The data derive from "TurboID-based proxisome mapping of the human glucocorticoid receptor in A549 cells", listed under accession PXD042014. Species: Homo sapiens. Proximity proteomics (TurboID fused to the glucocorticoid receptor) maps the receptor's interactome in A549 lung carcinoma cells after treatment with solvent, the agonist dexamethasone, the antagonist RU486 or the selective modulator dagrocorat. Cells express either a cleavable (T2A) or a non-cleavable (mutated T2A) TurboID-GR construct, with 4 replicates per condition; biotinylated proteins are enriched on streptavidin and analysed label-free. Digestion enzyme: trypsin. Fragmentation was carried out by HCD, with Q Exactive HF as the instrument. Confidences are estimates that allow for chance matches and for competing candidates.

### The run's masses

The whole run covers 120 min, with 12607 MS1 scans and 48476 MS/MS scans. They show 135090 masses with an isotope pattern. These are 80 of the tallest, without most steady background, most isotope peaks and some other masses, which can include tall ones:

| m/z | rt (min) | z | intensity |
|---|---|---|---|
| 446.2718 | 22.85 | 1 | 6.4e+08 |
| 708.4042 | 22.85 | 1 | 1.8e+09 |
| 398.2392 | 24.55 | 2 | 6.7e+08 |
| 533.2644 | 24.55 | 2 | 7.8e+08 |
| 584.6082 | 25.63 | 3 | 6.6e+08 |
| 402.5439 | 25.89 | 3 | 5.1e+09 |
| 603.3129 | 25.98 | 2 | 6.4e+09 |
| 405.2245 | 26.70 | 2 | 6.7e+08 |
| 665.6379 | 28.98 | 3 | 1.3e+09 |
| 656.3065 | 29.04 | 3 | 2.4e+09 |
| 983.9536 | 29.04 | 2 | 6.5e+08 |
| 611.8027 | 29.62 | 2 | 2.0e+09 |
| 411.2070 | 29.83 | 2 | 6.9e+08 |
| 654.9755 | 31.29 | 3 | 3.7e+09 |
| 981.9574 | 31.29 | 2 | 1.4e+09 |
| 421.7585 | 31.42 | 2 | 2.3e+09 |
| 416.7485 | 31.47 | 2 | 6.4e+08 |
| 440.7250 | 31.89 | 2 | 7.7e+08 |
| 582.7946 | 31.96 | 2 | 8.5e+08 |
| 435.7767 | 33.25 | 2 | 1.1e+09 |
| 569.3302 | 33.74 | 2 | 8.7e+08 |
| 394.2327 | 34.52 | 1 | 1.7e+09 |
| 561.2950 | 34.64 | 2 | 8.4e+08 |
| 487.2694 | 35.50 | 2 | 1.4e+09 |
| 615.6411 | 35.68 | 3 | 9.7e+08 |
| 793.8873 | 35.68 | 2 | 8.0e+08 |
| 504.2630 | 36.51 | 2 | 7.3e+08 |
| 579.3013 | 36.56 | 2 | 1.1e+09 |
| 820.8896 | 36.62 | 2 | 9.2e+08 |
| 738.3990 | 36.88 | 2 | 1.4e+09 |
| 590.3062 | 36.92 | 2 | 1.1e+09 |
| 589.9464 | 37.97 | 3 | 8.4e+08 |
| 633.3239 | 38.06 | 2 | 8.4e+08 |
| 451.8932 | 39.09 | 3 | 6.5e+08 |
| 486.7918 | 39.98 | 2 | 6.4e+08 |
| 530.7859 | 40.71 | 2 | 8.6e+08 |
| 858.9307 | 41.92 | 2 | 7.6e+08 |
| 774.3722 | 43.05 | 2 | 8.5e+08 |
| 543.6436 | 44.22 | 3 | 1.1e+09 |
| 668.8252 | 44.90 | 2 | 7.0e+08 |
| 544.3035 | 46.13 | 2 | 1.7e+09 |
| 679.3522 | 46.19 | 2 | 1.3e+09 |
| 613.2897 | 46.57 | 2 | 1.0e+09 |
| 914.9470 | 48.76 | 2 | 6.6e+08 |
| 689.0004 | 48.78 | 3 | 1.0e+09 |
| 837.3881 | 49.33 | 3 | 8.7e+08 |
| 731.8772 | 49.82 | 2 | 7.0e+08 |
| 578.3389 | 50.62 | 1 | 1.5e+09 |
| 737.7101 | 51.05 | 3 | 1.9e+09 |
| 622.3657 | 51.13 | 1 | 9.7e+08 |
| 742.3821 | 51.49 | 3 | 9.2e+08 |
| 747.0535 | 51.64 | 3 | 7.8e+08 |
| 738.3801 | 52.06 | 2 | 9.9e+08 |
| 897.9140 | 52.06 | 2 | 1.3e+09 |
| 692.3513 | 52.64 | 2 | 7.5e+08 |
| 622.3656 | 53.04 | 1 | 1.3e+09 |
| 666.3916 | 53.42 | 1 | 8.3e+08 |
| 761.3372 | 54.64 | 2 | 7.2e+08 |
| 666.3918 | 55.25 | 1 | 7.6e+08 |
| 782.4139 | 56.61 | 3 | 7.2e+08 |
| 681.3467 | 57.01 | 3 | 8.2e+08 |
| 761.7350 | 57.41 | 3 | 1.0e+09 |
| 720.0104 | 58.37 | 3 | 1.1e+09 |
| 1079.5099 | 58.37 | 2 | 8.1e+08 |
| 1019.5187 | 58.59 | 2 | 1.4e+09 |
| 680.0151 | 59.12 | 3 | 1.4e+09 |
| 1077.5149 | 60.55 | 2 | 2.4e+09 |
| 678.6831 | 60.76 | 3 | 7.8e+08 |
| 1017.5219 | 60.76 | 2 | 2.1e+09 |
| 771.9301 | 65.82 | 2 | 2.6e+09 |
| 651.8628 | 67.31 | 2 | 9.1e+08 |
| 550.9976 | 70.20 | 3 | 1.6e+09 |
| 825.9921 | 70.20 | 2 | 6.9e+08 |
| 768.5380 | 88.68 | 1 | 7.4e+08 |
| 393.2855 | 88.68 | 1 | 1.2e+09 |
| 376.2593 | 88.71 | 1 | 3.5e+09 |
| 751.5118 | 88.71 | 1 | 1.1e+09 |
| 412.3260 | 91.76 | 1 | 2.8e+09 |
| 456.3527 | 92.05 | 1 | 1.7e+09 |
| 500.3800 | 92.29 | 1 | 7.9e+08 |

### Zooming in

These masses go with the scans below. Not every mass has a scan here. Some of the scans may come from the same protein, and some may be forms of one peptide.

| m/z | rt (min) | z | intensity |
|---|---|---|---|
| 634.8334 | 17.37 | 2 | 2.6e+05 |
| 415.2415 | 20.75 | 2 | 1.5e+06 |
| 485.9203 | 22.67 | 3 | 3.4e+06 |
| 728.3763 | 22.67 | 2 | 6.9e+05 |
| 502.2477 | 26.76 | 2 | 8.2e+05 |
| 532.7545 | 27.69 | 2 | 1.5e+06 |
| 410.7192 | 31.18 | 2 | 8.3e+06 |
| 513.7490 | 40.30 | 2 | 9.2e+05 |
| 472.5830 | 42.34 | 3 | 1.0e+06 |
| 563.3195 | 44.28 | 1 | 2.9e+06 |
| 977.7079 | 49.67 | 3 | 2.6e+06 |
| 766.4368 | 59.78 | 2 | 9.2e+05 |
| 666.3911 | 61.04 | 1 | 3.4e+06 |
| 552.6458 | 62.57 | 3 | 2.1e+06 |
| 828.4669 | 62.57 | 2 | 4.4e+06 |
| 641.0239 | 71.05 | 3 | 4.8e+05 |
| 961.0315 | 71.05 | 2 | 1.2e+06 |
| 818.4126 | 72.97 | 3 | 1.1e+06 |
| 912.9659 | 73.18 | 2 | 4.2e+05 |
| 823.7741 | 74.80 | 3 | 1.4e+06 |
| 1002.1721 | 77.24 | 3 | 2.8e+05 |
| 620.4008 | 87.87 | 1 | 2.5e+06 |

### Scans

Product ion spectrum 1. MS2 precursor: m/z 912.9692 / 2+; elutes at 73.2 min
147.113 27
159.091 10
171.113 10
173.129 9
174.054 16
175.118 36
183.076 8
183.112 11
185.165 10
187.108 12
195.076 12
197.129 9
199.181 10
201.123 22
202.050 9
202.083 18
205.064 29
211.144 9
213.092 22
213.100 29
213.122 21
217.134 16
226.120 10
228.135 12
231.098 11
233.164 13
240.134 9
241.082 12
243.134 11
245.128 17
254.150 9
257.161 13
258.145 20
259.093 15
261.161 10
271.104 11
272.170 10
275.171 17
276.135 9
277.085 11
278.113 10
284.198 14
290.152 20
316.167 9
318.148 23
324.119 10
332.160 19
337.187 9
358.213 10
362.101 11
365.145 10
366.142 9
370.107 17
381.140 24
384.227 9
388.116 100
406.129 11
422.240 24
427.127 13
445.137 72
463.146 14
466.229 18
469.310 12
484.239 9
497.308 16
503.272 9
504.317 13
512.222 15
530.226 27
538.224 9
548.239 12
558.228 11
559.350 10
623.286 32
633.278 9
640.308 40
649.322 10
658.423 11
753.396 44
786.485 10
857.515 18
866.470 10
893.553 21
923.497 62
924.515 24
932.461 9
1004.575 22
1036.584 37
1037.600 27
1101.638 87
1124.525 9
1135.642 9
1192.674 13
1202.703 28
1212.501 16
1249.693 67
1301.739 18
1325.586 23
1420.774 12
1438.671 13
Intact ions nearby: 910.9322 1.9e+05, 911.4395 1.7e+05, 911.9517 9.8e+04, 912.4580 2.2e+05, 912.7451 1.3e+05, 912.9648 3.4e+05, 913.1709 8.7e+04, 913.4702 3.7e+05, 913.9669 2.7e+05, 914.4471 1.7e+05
Sequence: EEM[Oxidation]GIGGVLGLLW[Dioxidation]FQK
Estimated probability: 90%
Marked peaks: 147.11 (y1), 159.09 (imm W), 228.14 (int. GIG), 231.10 (a2), 241.08 (b2-H2O), 257.16 (y2-H2O), 258.15 (y2-NH3), 259.09 (b2), 275.17 (y2), 284.20 (int. LGL), 318.15 (int. M[Oxidation]GI), 388.12 (b3-H2O), 406.13 (b3), 422.24 (y3), 445.14 (b4-H2O), 463.15 (b4), 558.23 (b5-H2O), 623.29 (y4-NH3), 640.31 (y4), 753.40 (y5), 866.47 (y6), 923.50 (y7), 1036.58 (y8), 1135.64 (y9), 1192.67 (y10), 1249.69 (y11)

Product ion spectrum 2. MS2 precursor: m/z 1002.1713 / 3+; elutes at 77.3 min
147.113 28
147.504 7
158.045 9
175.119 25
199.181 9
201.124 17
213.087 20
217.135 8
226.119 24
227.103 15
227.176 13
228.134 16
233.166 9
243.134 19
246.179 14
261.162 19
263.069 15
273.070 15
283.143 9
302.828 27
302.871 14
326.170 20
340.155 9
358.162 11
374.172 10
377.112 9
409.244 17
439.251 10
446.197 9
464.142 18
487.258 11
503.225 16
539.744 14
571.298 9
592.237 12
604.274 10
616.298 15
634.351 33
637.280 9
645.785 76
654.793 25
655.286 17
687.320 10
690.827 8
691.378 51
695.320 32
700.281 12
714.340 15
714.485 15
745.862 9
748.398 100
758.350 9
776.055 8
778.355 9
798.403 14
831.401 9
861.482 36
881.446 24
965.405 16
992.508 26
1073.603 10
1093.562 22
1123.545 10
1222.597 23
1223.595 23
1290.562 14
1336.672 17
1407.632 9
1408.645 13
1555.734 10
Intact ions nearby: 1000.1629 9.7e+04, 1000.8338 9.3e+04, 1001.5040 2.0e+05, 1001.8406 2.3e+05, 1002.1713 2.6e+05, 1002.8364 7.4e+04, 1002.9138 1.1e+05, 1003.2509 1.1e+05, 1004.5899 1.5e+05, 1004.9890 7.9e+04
Sequence: DM[Oxidation]NSKPEFLETVFLLETMLGGPQYVK selected as M+2
Estimated probability: 99%
Marked peaks: 147.11 (y1), 199.18 (int. LL-CO), 201.12 (int. TV), 226.12 (int. PQ), 227.10 (int. PE), 227.18 (int. LL), 228.13 (int. LGG), 243.13 (int. LE), 246.18 (y2), 263.07 (b2), 374.17 (int. PEF), 377.11 (b3), 409.24 (y3), 464.14 (b4), 539.74 (b9++), 592.24 (b5), 604.27 (b10++), 616.30 (int. PEFLE), 634.35 (y5), 645.79 (b11-H2O++), 654.79 (b11++), 691.38 (y6), 695.32 (b12-H2O++), 748.40 (y7), 861.48 (y8), 965.41 (b8), 992.51 (y9), 1093.56 (y10), 1222.60 (y11), 1223.60 (y11 isotope), 1290.56 (b11-H2O), 1407.63 (b12), 1408.65 (b12 isotope)

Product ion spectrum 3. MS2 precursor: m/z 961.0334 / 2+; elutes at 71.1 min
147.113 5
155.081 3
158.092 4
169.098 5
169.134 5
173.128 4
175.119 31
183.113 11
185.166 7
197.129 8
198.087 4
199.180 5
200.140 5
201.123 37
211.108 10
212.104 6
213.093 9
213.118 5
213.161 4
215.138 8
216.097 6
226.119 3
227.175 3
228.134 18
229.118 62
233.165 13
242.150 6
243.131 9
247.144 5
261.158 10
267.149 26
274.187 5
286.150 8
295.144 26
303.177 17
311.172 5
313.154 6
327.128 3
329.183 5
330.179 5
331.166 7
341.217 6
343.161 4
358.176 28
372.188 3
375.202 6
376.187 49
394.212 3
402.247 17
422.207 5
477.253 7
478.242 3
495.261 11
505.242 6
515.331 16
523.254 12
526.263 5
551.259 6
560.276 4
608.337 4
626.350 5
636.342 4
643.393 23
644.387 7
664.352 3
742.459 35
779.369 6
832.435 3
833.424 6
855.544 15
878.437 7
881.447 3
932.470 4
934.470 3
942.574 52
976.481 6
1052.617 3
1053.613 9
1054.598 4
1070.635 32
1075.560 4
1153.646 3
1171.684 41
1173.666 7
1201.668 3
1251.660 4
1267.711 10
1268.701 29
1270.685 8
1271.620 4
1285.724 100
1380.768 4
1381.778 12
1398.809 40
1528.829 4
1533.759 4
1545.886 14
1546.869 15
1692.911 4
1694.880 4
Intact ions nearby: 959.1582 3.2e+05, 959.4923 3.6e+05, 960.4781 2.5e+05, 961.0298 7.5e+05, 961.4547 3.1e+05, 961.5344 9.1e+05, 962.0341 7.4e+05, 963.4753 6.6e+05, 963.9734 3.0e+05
Sequence: EVFFINTQSIVQLVQR
Estimated probability: 99%
Marked peaks: 158.09 (y1-NH3), 175.12 (y1), 185.17 (int. IV-CO), 198.09 (int. NT-H2O), 200.14 (int. IN-CO), 201.12 (a2), 211.11 (b2-H2O), 213.16 (int. IV), 216.10 (int. NT), 228.13 (int. IN), 229.12 (b2), 233.17 (int. FI-CO), 242.15 (int. QL), 247.14 (int. VF), 261.16 (int. FI), 267.15 (int. FF-CO), 286.15 (y2-NH3), 295.14 (int. FF), 303.18 (y2), 311.17 (int. INT-H2O), 329.18 (int. INT), 341.22 (int. IVQ), 358.18 (b3-H2O), 375.20 (int. FIN), 376.19 (b3), 394.21 (int. VFF), 402.25 (y3), 495.26 (a4), 505.24 (b4-H2O), 515.33 (y4), 523.25 (b4), 636.34 (b5), 643.39 (y5), 742.46 (y6), 833.42 (b7-H2O), 855.54 (y7), 942.57 (y8), 1052.62 (y9-H2O), 1053.61 (y9-NH3), 1070.64 (y9), 1171.68 (y10), 1267.71 (y11-H2O), 1268.70 (y11-NH3), 1285.72 (y11), 1381.78 (y12-NH3), 1398.81 (y12), 1545.89 (y13)

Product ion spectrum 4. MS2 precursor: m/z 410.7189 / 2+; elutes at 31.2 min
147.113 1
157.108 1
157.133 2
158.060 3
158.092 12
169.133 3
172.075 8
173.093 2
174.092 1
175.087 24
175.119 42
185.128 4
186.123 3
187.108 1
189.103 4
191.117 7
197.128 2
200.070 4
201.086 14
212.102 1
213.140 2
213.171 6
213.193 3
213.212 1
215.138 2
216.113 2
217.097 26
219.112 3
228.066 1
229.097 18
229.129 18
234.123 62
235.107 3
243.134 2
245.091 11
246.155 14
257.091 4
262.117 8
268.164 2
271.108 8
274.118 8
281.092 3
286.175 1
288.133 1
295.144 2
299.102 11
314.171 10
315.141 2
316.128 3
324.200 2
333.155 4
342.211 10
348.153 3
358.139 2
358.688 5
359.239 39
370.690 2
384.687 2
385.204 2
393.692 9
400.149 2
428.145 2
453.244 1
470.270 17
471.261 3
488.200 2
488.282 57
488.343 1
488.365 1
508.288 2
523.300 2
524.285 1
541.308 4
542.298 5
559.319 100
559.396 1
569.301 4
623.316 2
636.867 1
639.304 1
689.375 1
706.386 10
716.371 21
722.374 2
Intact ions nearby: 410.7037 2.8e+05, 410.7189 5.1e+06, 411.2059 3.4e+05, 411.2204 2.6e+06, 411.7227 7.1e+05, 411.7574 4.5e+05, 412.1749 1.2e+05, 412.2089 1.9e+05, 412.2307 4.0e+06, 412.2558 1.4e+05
Sequence: NFAELAR
Estimated probability: 99%
Marked peaks: 157.11 (y1-H2O), 157.13 (int. LA-CO), 158.09 (y1-NH3), 173.09 (int. AE-CO), 175.12 (y1), 185.13 (int. LA), 191.12 (int. FA-CO), 201.09 (int. AE), 215.14 (int. EL-CO), 219.11 (int. FA), 229.13 (y2-NH3), 234.12 (a2), 243.13 (int. EL), 245.09 (b2-NH3), 246.16 (y2), 262.12 (b2), 314.17 (int. AEL), 315.14 (b3-H2O), 316.13 (b3-NH3), 333.16 (b3), 342.21 (y3-NH3), 348.15 (int. FAE), 359.24 (y3), 385.20 (int. AELA), 470.27 (y4-H2O), 488.28 (y4), 541.31 (y5-H2O), 559.32 (y5), 706.39 (y6)

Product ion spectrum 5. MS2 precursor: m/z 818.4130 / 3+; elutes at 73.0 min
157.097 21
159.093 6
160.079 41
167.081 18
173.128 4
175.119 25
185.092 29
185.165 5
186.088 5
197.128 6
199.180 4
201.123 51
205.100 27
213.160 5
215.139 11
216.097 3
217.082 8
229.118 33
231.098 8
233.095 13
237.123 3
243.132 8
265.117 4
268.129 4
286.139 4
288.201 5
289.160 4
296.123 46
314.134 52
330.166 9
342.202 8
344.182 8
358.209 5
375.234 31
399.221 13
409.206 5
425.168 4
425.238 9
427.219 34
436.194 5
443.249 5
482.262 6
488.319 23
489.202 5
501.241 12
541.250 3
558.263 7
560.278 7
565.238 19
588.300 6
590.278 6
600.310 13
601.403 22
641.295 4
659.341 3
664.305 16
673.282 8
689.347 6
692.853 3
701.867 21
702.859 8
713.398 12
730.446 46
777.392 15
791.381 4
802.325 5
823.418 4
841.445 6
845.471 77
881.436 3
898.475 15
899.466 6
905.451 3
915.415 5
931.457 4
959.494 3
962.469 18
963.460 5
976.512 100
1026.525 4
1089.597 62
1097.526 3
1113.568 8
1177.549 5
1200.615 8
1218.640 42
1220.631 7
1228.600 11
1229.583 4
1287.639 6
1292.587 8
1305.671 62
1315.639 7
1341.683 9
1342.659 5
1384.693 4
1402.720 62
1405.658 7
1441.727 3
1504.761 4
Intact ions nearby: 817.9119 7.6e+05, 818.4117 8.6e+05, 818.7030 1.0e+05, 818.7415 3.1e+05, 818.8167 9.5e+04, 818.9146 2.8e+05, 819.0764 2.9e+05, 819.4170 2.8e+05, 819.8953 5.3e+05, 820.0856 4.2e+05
Sequence: DILTYTELVLDSQGQLVEM[Oxidation]NR
Estimated probability: 99%
Marked peaks: 175.12 (y1), 201.12 (a2), 229.12 (b2), 289.16 (y2), 342.20 (b3), 425.24 (b4-H2O), 436.19 (y3), 443.25 (b4), 501.24 (y4-CH4SO), 565.24 (y4), 588.30 (b5-H2O), 600.31 (y5-CH4SO), 664.31 (y5), 689.35 (b6-H2O), 777.39 (y6), 841.45 (y7-CH4SO), 898.48 (y8-CH4SO), 905.45 (y7), 962.47 (y8), 1026.53 (y9-CH4SO), 1113.57 (y10-CH4SO), 1177.55 (y10), 1292.59 (y11), 1405.66 (y12)

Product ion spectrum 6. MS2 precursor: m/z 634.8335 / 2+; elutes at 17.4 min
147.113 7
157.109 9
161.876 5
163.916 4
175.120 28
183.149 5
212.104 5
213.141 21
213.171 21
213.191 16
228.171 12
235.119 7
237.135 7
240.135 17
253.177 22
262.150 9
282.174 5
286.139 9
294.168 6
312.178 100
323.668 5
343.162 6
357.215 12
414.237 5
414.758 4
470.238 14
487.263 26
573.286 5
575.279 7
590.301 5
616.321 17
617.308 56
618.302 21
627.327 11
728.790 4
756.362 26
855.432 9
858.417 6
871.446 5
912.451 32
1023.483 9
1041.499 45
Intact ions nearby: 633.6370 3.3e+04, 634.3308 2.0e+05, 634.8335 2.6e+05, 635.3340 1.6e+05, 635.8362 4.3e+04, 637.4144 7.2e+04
Sequence: VKEGVEVTDHR
Estimated probability: 99%
Marked peaks: 157.11 (y1-H2O), 175.12 (y1), 228.17 (b2), 286.14 (int. EGV), 294.17 (y2-H2O), 312.18 (y2), 357.22 (b3), 414.24 (b4), 470.24 (b9-H2O++), 627.33 (y5), 756.36 (y6), 855.43 (y7), 912.45 (y8), 1023.48 (y9-H2O), 1041.50 (y9)

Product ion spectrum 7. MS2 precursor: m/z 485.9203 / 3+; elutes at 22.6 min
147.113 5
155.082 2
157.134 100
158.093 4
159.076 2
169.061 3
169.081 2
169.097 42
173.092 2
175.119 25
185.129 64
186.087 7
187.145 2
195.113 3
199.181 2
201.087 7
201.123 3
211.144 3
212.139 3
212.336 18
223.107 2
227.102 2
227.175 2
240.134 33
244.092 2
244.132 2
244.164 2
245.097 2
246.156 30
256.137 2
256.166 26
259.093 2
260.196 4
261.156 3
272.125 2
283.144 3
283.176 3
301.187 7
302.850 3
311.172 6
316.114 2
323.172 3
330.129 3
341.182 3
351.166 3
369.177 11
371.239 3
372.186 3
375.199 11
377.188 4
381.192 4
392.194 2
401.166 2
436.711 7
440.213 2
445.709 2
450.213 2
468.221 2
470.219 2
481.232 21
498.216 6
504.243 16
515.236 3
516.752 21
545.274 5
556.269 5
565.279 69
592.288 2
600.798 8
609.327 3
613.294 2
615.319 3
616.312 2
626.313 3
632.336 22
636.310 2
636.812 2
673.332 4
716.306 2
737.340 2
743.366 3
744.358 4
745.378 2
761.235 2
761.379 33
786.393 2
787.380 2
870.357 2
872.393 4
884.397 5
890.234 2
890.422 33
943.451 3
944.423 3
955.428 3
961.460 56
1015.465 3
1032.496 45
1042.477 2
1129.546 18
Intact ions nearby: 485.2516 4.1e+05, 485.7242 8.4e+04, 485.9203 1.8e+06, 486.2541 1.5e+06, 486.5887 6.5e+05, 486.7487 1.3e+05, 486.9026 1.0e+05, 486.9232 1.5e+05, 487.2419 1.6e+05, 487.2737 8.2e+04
Sequence: ALAAPAAEEKEEAR
Estimated probability: 99%
Marked peaks: 157.13 (a2), 158.09 (y1-NH3), 169.10 (int. AP), 173.09 (int. AE-CO), 175.12 (y1), 185.13 (b2), 201.09 (int. AE), 240.13 (int. AAP), 246.16 (y2), 256.17 (b3), 259.09 (int. EE), 272.13 (int. AAE), 311.17 (int. AAPA), 330.13 (int. AEE), 369.18 (int. PAAE), 372.19 (y6-H2O++), 375.20 (y3), 381.19 (y6++), 401.17 (int. AAEE), 436.71 (y7-H2O++), 481.23 (y8++), 498.22 (int. PAAEE), 504.24 (y4), 516.75 (y9++), 556.27 (y10-H2O++), 565.28 (y10++), 592.29 (y11-NH3++), 600.80 (y11++), 626.31 (int. PAAEEK), 632.34 (y5), 636.31 (y12++), 636.81 (y12++ isotope), 743.37 (y6-H2O), 744.36 (y6-NH3), 761.38 (y6), 890.42 (y7), 943.45 (y8-H2O), 961.46 (y8), 1015.47 (y9-NH3), 1032.50 (y9), 1129.55 (y10)

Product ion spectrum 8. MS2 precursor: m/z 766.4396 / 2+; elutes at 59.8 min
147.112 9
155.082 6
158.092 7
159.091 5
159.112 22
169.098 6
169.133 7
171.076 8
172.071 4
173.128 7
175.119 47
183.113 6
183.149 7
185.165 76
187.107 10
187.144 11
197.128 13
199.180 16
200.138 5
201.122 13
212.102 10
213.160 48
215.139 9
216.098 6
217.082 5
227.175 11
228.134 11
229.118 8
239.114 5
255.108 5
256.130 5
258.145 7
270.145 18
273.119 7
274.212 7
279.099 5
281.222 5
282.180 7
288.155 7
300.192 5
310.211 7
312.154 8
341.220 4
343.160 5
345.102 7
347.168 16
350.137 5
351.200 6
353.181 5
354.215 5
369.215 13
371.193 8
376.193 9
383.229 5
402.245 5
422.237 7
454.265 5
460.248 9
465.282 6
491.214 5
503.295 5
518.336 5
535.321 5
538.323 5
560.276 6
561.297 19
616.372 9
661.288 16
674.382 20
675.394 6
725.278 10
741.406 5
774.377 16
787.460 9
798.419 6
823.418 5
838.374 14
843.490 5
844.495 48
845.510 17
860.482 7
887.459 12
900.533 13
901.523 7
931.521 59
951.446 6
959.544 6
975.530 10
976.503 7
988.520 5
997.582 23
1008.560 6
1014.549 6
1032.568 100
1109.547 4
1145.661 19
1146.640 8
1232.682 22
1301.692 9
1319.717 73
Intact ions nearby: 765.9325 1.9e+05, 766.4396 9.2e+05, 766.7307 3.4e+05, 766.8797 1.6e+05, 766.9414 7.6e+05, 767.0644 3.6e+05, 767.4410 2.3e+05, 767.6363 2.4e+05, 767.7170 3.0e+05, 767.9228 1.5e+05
Sequence: LVSSLTSGLLTIGDR
Estimated probability: 99%
Marked peaks: 158.09 (y1-NH3), 159.11 (int. VS-CO), 169.10 (int. VS-H2O), 173.13 (int. SL-CO), 175.12 (y1), 183.11 (int. SL-H2O), 185.17 (a2), 187.11 (int. VS), 187.14 (int. LT-CO), 197.13 (int. LT-H2O), 199.18 (int. LL-CO), 201.12 (int. SL), 213.16 (b2), 215.14 (int. LT), 227.18 (int. LL), 258.15 (int. SGL), 270.15 (int. SSL-H2O), 273.12 (y2-NH3), 282.18 (b3-H2O), 288.16 (int. SSL), 300.19 (b3), 347.17 (y3), 369.22 (b4-H2O), 460.25 (y4), 561.30 (y5), 674.38 (y6), 787.46 (y7), 844.50 (y8), 931.52 (y9), 1014.55 (y10-H2O), 1032.57 (y10), 1145.66 (y11), 1232.68 (y12), 1301.69 (y13-H2O), 1319.72 (y13)

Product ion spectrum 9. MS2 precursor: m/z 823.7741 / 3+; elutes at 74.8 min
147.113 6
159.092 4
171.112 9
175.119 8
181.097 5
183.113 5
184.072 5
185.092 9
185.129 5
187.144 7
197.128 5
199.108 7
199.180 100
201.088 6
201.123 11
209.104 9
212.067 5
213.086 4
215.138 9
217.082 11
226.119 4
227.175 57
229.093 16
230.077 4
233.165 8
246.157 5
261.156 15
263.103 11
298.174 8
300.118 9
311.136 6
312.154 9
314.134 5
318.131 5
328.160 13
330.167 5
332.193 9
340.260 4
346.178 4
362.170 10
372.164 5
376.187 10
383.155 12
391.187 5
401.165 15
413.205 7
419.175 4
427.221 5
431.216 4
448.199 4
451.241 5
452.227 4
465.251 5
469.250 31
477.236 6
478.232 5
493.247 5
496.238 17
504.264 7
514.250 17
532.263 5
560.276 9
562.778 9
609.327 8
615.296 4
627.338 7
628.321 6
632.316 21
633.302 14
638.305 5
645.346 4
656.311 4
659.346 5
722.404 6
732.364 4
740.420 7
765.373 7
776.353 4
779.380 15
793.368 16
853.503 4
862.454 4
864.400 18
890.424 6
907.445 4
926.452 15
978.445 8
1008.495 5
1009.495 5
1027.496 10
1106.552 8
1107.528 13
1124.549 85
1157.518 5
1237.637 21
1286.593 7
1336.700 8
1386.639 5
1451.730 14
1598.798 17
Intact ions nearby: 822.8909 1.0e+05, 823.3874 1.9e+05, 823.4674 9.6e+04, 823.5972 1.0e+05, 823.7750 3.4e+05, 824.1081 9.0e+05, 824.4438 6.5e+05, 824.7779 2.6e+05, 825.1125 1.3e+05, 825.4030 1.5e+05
Sequence: LILSETTIFDVLPTFFYHANK
Estimated probability: 99%
Marked peaks: 147.11 (y1), 171.11 (int. PT-CO), 181.10 (int. PT-H2O), 183.11 (int. LS-H2O), 187.14 (int. TI-CO), 197.13 (int. TI-H2O), 199.11 (int. PT), 199.18 (a2), 201.12 (int. LS), 209.10 (int. HA), 215.14 (int. TI), 217.08 (int. SE), 227.18 (b2), 261.16 (y2), 263.10 (int. FD), 300.12 (int. SET-H2O), 311.14 (int. FY), 312.15 (int. LSE-H2O), 318.13 (int. SET), 330.17 (int. LSE), 332.19 (y3), 340.26 (b3), 346.18 (int. PTF), 362.17 (int. FDV), 372.16 (int. YHA), 376.19 (int. IFD), 419.18 (int. SETT), 431.22 (int. LSET), 448.20 (int. FYH), 451.24 (y4-H2O), 452.23 (y4-NH3), 469.25 (y4), 477.24 (int. TIFD), 493.25 (int. PTFF), 514.25 (y8++), 562.78 (y9++), 615.30 (y5-NH3), 632.32 (y5), 656.31 (int. PTFFY), 740.42 (b7-H2O), 779.38 (y6), 793.37 (int. PTFFYH), 853.50 (b8-H2O), 926.45 (y7), 1009.50 (y8-H2O), 1027.50 (y8), 1106.55 (y9-H2O), 1107.53 (y9-NH3), 1124.55 (y9), 1237.64 (y10), 1336.70 (y11), 1451.73 (y12), 1598.80 (y13)

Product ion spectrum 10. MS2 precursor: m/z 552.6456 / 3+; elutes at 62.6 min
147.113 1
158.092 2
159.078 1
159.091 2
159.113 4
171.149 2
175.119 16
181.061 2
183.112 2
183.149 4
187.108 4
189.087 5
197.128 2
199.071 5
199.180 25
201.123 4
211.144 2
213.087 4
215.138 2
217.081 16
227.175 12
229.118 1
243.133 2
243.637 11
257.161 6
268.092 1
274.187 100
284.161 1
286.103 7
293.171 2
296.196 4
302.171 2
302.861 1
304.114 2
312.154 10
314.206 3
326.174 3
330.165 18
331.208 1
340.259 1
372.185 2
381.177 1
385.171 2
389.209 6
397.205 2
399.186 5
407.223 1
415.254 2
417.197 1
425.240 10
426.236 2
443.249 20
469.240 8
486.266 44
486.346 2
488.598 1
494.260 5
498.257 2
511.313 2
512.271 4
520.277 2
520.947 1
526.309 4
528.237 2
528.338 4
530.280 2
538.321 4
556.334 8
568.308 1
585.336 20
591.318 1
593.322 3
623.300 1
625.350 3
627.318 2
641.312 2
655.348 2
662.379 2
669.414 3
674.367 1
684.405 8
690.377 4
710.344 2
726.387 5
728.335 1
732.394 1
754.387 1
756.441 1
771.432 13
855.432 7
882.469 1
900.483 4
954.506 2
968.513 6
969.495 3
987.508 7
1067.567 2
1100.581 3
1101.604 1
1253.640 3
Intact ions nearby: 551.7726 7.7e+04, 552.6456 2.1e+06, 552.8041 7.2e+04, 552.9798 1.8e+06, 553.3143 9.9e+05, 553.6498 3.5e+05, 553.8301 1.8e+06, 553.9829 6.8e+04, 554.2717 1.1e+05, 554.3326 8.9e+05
Sequence: LISEILSESVVPDVR
Estimated probability: 99%
Marked peaks: 158.09 (y1-NH3), 159.11 (int. SV-CO), 175.12 (y1), 183.11 (int. IS-H2O), 187.11 (int. SV), 189.09 (int. SE-CO), 197.13 (int. VP), 199.07 (int. SE-H2O), 199.18 (a2), 201.12 (int. IS), 213.09 (int. PD), 215.14 (int. EI-CO), 217.08 (int. SE), 227.18 (b2), 243.13 (int. EI), 243.64 (y4++), 257.16 (y2-NH3), 274.19 (y2), 284.16 (y5-H2O++), 286.10 (int. SES-H2O), 293.17 (y5++), 296.20 (b3-H2O), 304.11 (int. SES), 312.15 (int. VPD), 314.21 (b3), 330.17 (int. ISE), 372.19 (y3-NH3), 389.21 (y3), 415.25 (a4), 417.20 (int. LSES), 425.24 (b4-H2O), 443.25 (b4), 469.24 (y4-NH3), 486.27 (y4), 494.26 (y9++), 528.34 (a5), 538.32 (b5-H2O), 556.33 (b5), 568.31 (y5-NH3), 585.34 (y5), 669.41 (b6), 684.41 (y6), 756.44 (b7), 771.43 (y7), 882.47 (y8-H2O), 900.48 (y8), 954.51 (b9-H2O), 969.50 (y9-H2O), 987.51 (y9), 1100.58 (y10)

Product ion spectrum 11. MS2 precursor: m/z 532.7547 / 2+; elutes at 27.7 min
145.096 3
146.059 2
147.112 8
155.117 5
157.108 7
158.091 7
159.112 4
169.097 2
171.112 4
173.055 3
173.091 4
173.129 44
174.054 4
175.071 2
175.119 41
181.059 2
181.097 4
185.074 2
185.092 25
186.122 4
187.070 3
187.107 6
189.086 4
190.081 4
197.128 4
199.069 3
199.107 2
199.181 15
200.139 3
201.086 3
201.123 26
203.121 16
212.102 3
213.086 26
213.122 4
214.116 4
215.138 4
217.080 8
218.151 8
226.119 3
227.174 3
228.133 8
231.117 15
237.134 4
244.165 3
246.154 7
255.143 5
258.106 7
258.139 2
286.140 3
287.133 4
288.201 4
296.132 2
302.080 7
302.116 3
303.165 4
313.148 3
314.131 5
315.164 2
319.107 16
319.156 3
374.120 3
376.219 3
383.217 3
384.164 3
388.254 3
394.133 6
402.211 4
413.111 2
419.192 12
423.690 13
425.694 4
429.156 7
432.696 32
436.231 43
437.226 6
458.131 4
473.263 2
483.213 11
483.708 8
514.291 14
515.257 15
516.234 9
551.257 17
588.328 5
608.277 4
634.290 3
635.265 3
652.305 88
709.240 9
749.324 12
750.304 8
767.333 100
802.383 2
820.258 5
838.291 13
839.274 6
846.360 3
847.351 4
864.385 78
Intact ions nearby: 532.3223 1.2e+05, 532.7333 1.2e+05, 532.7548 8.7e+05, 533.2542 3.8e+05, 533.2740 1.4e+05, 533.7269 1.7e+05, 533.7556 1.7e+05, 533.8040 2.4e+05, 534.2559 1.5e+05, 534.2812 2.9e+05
Sequence: VTPDTDW[Trp->Kynurenin]AR
Estimated probability: 90%
Marked peaks: 157.11 (y1-H2O), 158.09 (y1-NH3), 171.11 (int. TP-CO), 173.13 (a2), 175.12 (y1), 181.10 (int. TP-H2O), 185.09 (int. PD-CO), 189.09 (int. DT-CO), 199.11 (int. TP), 201.12 (b2), 213.09 (int. PD), 217.08 (int. DT), 246.15 (y2), 423.69 (y7-H2O++), 432.70 (y7++), 436.23 (y3), 551.26 (y4), 634.29 (y5-H2O), 652.31 (y5), 749.32 (y6-H2O), 750.30 (y6-NH3), 767.33 (y6), 847.35 (y7-NH3), 864.39 (y7)

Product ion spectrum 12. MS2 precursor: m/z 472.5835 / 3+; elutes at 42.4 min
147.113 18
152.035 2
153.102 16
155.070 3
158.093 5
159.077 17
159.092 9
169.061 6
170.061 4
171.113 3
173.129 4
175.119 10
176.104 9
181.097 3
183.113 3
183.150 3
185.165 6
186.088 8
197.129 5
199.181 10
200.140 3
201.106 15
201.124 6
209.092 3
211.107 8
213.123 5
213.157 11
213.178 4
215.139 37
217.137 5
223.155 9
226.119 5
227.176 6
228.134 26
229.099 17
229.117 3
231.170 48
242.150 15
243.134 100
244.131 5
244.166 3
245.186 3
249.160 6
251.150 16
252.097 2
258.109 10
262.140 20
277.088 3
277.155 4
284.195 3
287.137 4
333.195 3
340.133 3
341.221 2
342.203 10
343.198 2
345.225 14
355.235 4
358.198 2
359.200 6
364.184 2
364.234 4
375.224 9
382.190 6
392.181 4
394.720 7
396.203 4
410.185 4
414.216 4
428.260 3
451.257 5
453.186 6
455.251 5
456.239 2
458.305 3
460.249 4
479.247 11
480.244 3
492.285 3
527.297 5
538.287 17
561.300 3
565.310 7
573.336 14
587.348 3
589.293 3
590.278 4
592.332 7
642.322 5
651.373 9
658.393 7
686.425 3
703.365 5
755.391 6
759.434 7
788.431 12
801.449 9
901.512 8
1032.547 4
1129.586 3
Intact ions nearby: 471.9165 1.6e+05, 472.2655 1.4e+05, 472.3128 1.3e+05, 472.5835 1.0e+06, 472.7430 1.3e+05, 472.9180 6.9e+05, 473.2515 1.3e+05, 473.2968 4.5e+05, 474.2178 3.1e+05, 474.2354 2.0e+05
Sequence: TGQPMIHIYLDK
Estimated probability: 99%
Marked peaks: 147.11 (y1), 159.08 (b2), 244.13 (y2-H2O), 262.14 (y2), 287.14 (b3), 358.20 (y3-NH3), 375.22 (y3), 394.72 (y6++), 451.26 (y7++), 538.29 (y4), 565.31 (y9++), 651.37 (y5), 788.43 (y6), 901.51 (y7), 1032.55 (y8)

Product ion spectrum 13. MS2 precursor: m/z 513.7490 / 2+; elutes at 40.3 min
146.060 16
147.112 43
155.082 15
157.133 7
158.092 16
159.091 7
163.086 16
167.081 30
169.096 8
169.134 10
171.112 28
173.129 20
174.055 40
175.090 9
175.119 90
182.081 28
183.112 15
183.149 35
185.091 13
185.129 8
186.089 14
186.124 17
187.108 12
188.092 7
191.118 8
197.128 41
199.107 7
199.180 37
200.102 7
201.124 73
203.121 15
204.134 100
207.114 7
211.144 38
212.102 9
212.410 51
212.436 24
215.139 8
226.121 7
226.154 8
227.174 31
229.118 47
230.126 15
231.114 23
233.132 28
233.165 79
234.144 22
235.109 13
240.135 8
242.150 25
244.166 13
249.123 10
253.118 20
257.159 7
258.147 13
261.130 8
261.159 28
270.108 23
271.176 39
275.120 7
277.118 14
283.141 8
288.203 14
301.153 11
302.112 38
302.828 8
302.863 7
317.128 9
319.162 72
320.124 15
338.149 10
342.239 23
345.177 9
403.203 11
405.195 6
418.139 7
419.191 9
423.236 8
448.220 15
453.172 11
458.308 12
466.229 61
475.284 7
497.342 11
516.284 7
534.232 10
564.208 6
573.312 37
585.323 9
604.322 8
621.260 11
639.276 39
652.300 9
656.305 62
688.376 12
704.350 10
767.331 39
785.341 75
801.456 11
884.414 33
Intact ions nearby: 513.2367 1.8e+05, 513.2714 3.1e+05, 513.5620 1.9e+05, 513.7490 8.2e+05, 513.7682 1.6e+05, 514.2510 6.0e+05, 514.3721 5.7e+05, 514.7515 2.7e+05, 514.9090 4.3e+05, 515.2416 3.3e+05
Sequence: AAVEW[Trp->Kynurenin]FDGK
Estimated probability: 90%
Marked peaks: 147.11 (y1), 159.09 (imm W), 186.12 (y2-H2O), 187.11 (y2-NH3), 204.13 (y2), 242.15 (b3), 301.15 (y3-H2O), 319.16 (y3), 320.12 (int. FDG), 419.19 (int. VEW[Trp->Kynurenin]), 448.22 (y4-H2O), 466.23 (y4), 639.28 (y5-NH3), 656.31 (y5), 767.33 (y6-H2O), 785.34 (y6), 884.41 (y7)

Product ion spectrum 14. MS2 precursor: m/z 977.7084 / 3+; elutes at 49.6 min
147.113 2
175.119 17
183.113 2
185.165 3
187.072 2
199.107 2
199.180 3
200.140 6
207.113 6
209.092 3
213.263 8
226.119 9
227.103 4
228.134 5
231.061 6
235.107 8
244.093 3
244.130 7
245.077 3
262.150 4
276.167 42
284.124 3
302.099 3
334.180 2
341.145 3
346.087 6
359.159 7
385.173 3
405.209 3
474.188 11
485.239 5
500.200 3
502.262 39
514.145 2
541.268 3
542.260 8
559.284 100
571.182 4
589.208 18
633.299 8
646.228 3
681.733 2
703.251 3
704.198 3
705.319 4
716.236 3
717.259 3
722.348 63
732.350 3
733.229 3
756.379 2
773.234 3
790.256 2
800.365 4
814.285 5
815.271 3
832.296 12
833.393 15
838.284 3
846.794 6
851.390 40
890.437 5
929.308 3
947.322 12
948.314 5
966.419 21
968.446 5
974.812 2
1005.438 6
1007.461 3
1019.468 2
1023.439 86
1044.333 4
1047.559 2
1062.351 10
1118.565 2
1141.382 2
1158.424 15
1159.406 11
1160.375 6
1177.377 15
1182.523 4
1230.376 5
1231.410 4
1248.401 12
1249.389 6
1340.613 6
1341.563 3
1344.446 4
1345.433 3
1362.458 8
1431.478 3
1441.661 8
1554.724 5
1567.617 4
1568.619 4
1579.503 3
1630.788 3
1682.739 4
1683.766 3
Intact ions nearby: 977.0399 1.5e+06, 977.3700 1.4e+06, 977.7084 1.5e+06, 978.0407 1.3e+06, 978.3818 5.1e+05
Sequence: DKDDDGGEDDDANCNLICGDEYGPETR
Estimated probability: 99%
Marked peaks: 175.12 (y1), 187.07 (int. GE), 200.14 (int. NL-CO), 226.12 (b2-H2O), 227.10 (b2-NH3), 228.13 (int. NL), 231.06 (int. DD), 244.09 (int. GGE), 244.13 (b2), 245.08 (int. ED), 276.17 (y2), 284.12 (int. GPE), 302.10 (int. GED), 341.15 (b3-H2O), 346.09 (int. DDD), 359.16 (b3), 385.17 (int. GPET), 405.21 (y3), 474.19 (b4), 485.24 (y4-NH3), 502.26 (y4), 541.27 (y5-H2O), 542.26 (y5-NH3), 559.28 (y5), 589.21 (b5), 646.23 (b6), 681.73 (b13++), 703.25 (b7), 705.32 (y6-NH3), 722.35 (y6), 733.23 (b14++), 790.26 (b15++), 814.29 (b8-H2O), 815.27 (b8-NH3), 832.30 (b8), 838.28 (b16-NH3++), 846.79 (b16++), 851.39 (y7), 929.31 (b9-H2O), 947.32 (b9), 966.42 (y8), 1023.44 (y9), 1044.33 (b10-H2O), 1062.35 (b10), 1177.38 (b11), 1344.45 (b13-H2O), 1345.43 (b13-NH3), 1362.46 (b13), 1579.50 (b15)

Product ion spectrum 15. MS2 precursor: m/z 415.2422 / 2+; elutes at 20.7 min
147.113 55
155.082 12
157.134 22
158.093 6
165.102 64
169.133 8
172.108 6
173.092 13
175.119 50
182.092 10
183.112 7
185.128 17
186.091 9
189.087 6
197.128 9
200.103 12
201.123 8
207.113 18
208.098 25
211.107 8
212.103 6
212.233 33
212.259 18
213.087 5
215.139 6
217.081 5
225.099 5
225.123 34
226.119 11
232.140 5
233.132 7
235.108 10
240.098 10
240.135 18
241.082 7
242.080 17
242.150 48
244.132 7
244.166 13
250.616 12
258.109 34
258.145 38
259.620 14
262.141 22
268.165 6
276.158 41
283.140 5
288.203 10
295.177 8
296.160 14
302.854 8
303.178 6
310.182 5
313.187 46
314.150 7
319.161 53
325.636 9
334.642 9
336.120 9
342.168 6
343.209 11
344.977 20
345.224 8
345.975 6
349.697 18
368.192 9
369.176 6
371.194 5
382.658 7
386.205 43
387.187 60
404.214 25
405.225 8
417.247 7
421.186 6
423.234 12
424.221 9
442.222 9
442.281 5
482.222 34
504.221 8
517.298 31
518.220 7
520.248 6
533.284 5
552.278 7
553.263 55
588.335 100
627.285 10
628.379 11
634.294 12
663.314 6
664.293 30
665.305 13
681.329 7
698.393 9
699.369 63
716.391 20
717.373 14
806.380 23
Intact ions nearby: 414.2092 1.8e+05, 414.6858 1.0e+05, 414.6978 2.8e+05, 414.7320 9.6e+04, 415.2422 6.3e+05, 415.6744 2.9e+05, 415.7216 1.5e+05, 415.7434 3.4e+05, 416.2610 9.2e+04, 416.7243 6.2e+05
Sequence: LQALQEK
Estimated probability: 99%
Marked peaks: 147.11 (y1), 225.12 (b2-NH3), 242.15 (b2), 258.15 (y2-H2O), 276.16 (y2), 295.18 (b3-H2O), 296.16 (b3-NH3), 313.19 (b3), 349.70 (y6-H2O++), 371.19 (int. LQE), 386.21 (y3-H2O), 387.19 (y3-NH3), 404.21 (y3), 517.30 (y4), 588.34 (y5), 699.37 (y6-NH3), 716.39 (y6)

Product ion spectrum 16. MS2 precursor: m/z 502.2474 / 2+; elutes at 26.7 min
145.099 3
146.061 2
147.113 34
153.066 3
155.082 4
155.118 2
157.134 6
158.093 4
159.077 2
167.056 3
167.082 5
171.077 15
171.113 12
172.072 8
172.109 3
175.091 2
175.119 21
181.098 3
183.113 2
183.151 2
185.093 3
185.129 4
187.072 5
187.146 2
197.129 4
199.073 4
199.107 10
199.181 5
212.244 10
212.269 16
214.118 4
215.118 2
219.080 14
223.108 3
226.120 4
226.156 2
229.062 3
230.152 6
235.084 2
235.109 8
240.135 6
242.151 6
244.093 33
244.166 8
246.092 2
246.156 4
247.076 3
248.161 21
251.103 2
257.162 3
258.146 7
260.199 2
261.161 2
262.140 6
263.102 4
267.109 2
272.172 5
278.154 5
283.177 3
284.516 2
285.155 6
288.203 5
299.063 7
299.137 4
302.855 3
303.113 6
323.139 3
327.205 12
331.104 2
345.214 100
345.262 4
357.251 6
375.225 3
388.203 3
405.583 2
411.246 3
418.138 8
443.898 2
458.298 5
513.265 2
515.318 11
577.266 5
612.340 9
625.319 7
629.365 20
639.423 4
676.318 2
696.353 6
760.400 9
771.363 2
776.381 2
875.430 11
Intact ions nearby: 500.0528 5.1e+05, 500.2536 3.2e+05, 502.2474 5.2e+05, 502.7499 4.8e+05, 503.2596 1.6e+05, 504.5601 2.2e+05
Sequence: GADMNGLPTK
Estimated probability: 99%
Marked peaks: 147.11 (y1), 159.08 (int. AD-CO), 171.11 (int. GL), 172.07 (int. NG), 181.10 (int. PT-H2O), 187.07 (int. AD), 199.11 (int. PT), 219.08 (int. DM-CO), 230.15 (y2-H2O), 244.09 (b3), 246.09 (int. MN), 247.08 (int. DM), 248.16 (y2), 285.16 (int. NGL), 303.11 (int. MNG), 327.21 (y3-H2O), 345.21 (y3), 418.14 (int. DMNG), 458.30 (y4), 515.32 (y5), 612.34 (y6-NH3), 629.37 (y6), 760.40 (y7), 875.43 (y8)

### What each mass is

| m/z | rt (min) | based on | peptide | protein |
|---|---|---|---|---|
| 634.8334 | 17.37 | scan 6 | VKEGVEVTDHR | ACACB |
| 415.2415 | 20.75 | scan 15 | LQALQEK | SREK1IP1 |
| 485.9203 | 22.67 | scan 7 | ALAAPAAEEKEEAR | SLC7A5 |
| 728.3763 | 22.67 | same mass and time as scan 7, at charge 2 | ALAAPAAEEKEEAR | SLC7A5 |
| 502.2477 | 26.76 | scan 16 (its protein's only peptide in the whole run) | GADMNGLPTK | C18orf32 (rests on one peptide) |
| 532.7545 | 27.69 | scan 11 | VTPDTDW[Trp->Kynurenin]AR | ACLY |
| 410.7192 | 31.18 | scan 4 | NFAELAR | PPIL1 |
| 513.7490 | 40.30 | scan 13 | AAVEW[Trp->Kynurenin]FDGK | EWSR1 |
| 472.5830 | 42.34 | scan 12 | TGQPMIHIYLDK | EWSR1 |
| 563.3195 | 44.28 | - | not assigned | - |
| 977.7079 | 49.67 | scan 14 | DKDDDGGEDDDANCNLICGDEYGPETR | DHX9 |
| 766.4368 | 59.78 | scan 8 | LVSSLTSGLLTIGDR | ACLY |
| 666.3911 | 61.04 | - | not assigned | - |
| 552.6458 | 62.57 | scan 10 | LISEILSESVVPDVR | SMARCE1 |
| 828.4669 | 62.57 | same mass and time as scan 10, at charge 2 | LISEILSESVVPDVR | SMARCE1 |
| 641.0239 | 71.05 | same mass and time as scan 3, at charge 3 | EVFFINTQSIVQLVQR | ACACB |
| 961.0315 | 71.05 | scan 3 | EVFFINTQSIVQLVQR | ACACB |
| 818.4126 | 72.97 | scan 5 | DILTYTELVLDSQGQLVEM[Oxidation]NR | ACACB |
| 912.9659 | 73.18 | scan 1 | EEM[Oxidation]GIGGVLGLLW[Dioxidation]FQK | ACLY |
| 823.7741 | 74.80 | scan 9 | LILSETTIFDVLPTFFYHANK | ACACB |
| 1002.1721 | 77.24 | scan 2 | DM[Oxidation]NSKPEFLETVFLLETMLGGPQYVK selected as M+2 | FASTKD5 |
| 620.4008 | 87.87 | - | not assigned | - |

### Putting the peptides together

- Scans 1, 8 and 11: 3 peptides of ATP-citrate synthase (ACLY, P53396). These scans cover residues 34-42, 865-880 and 920-934 of its 1101 residues.
- Scans 3, 5, 6 and 9: 4 peptides of Acetyl-CoA carboxylase 2 (ACACB, O00763). These scans cover residues 1102-1117, 1266-1286, 1529-1539 and 1741-1761 of its 2458 residues.
- Scans 12 and 13: 2 peptides of RNA-binding protein EWS (EWSR1, Q01844). These scans cover residues 393-404 and 425-433 of its 656 residues.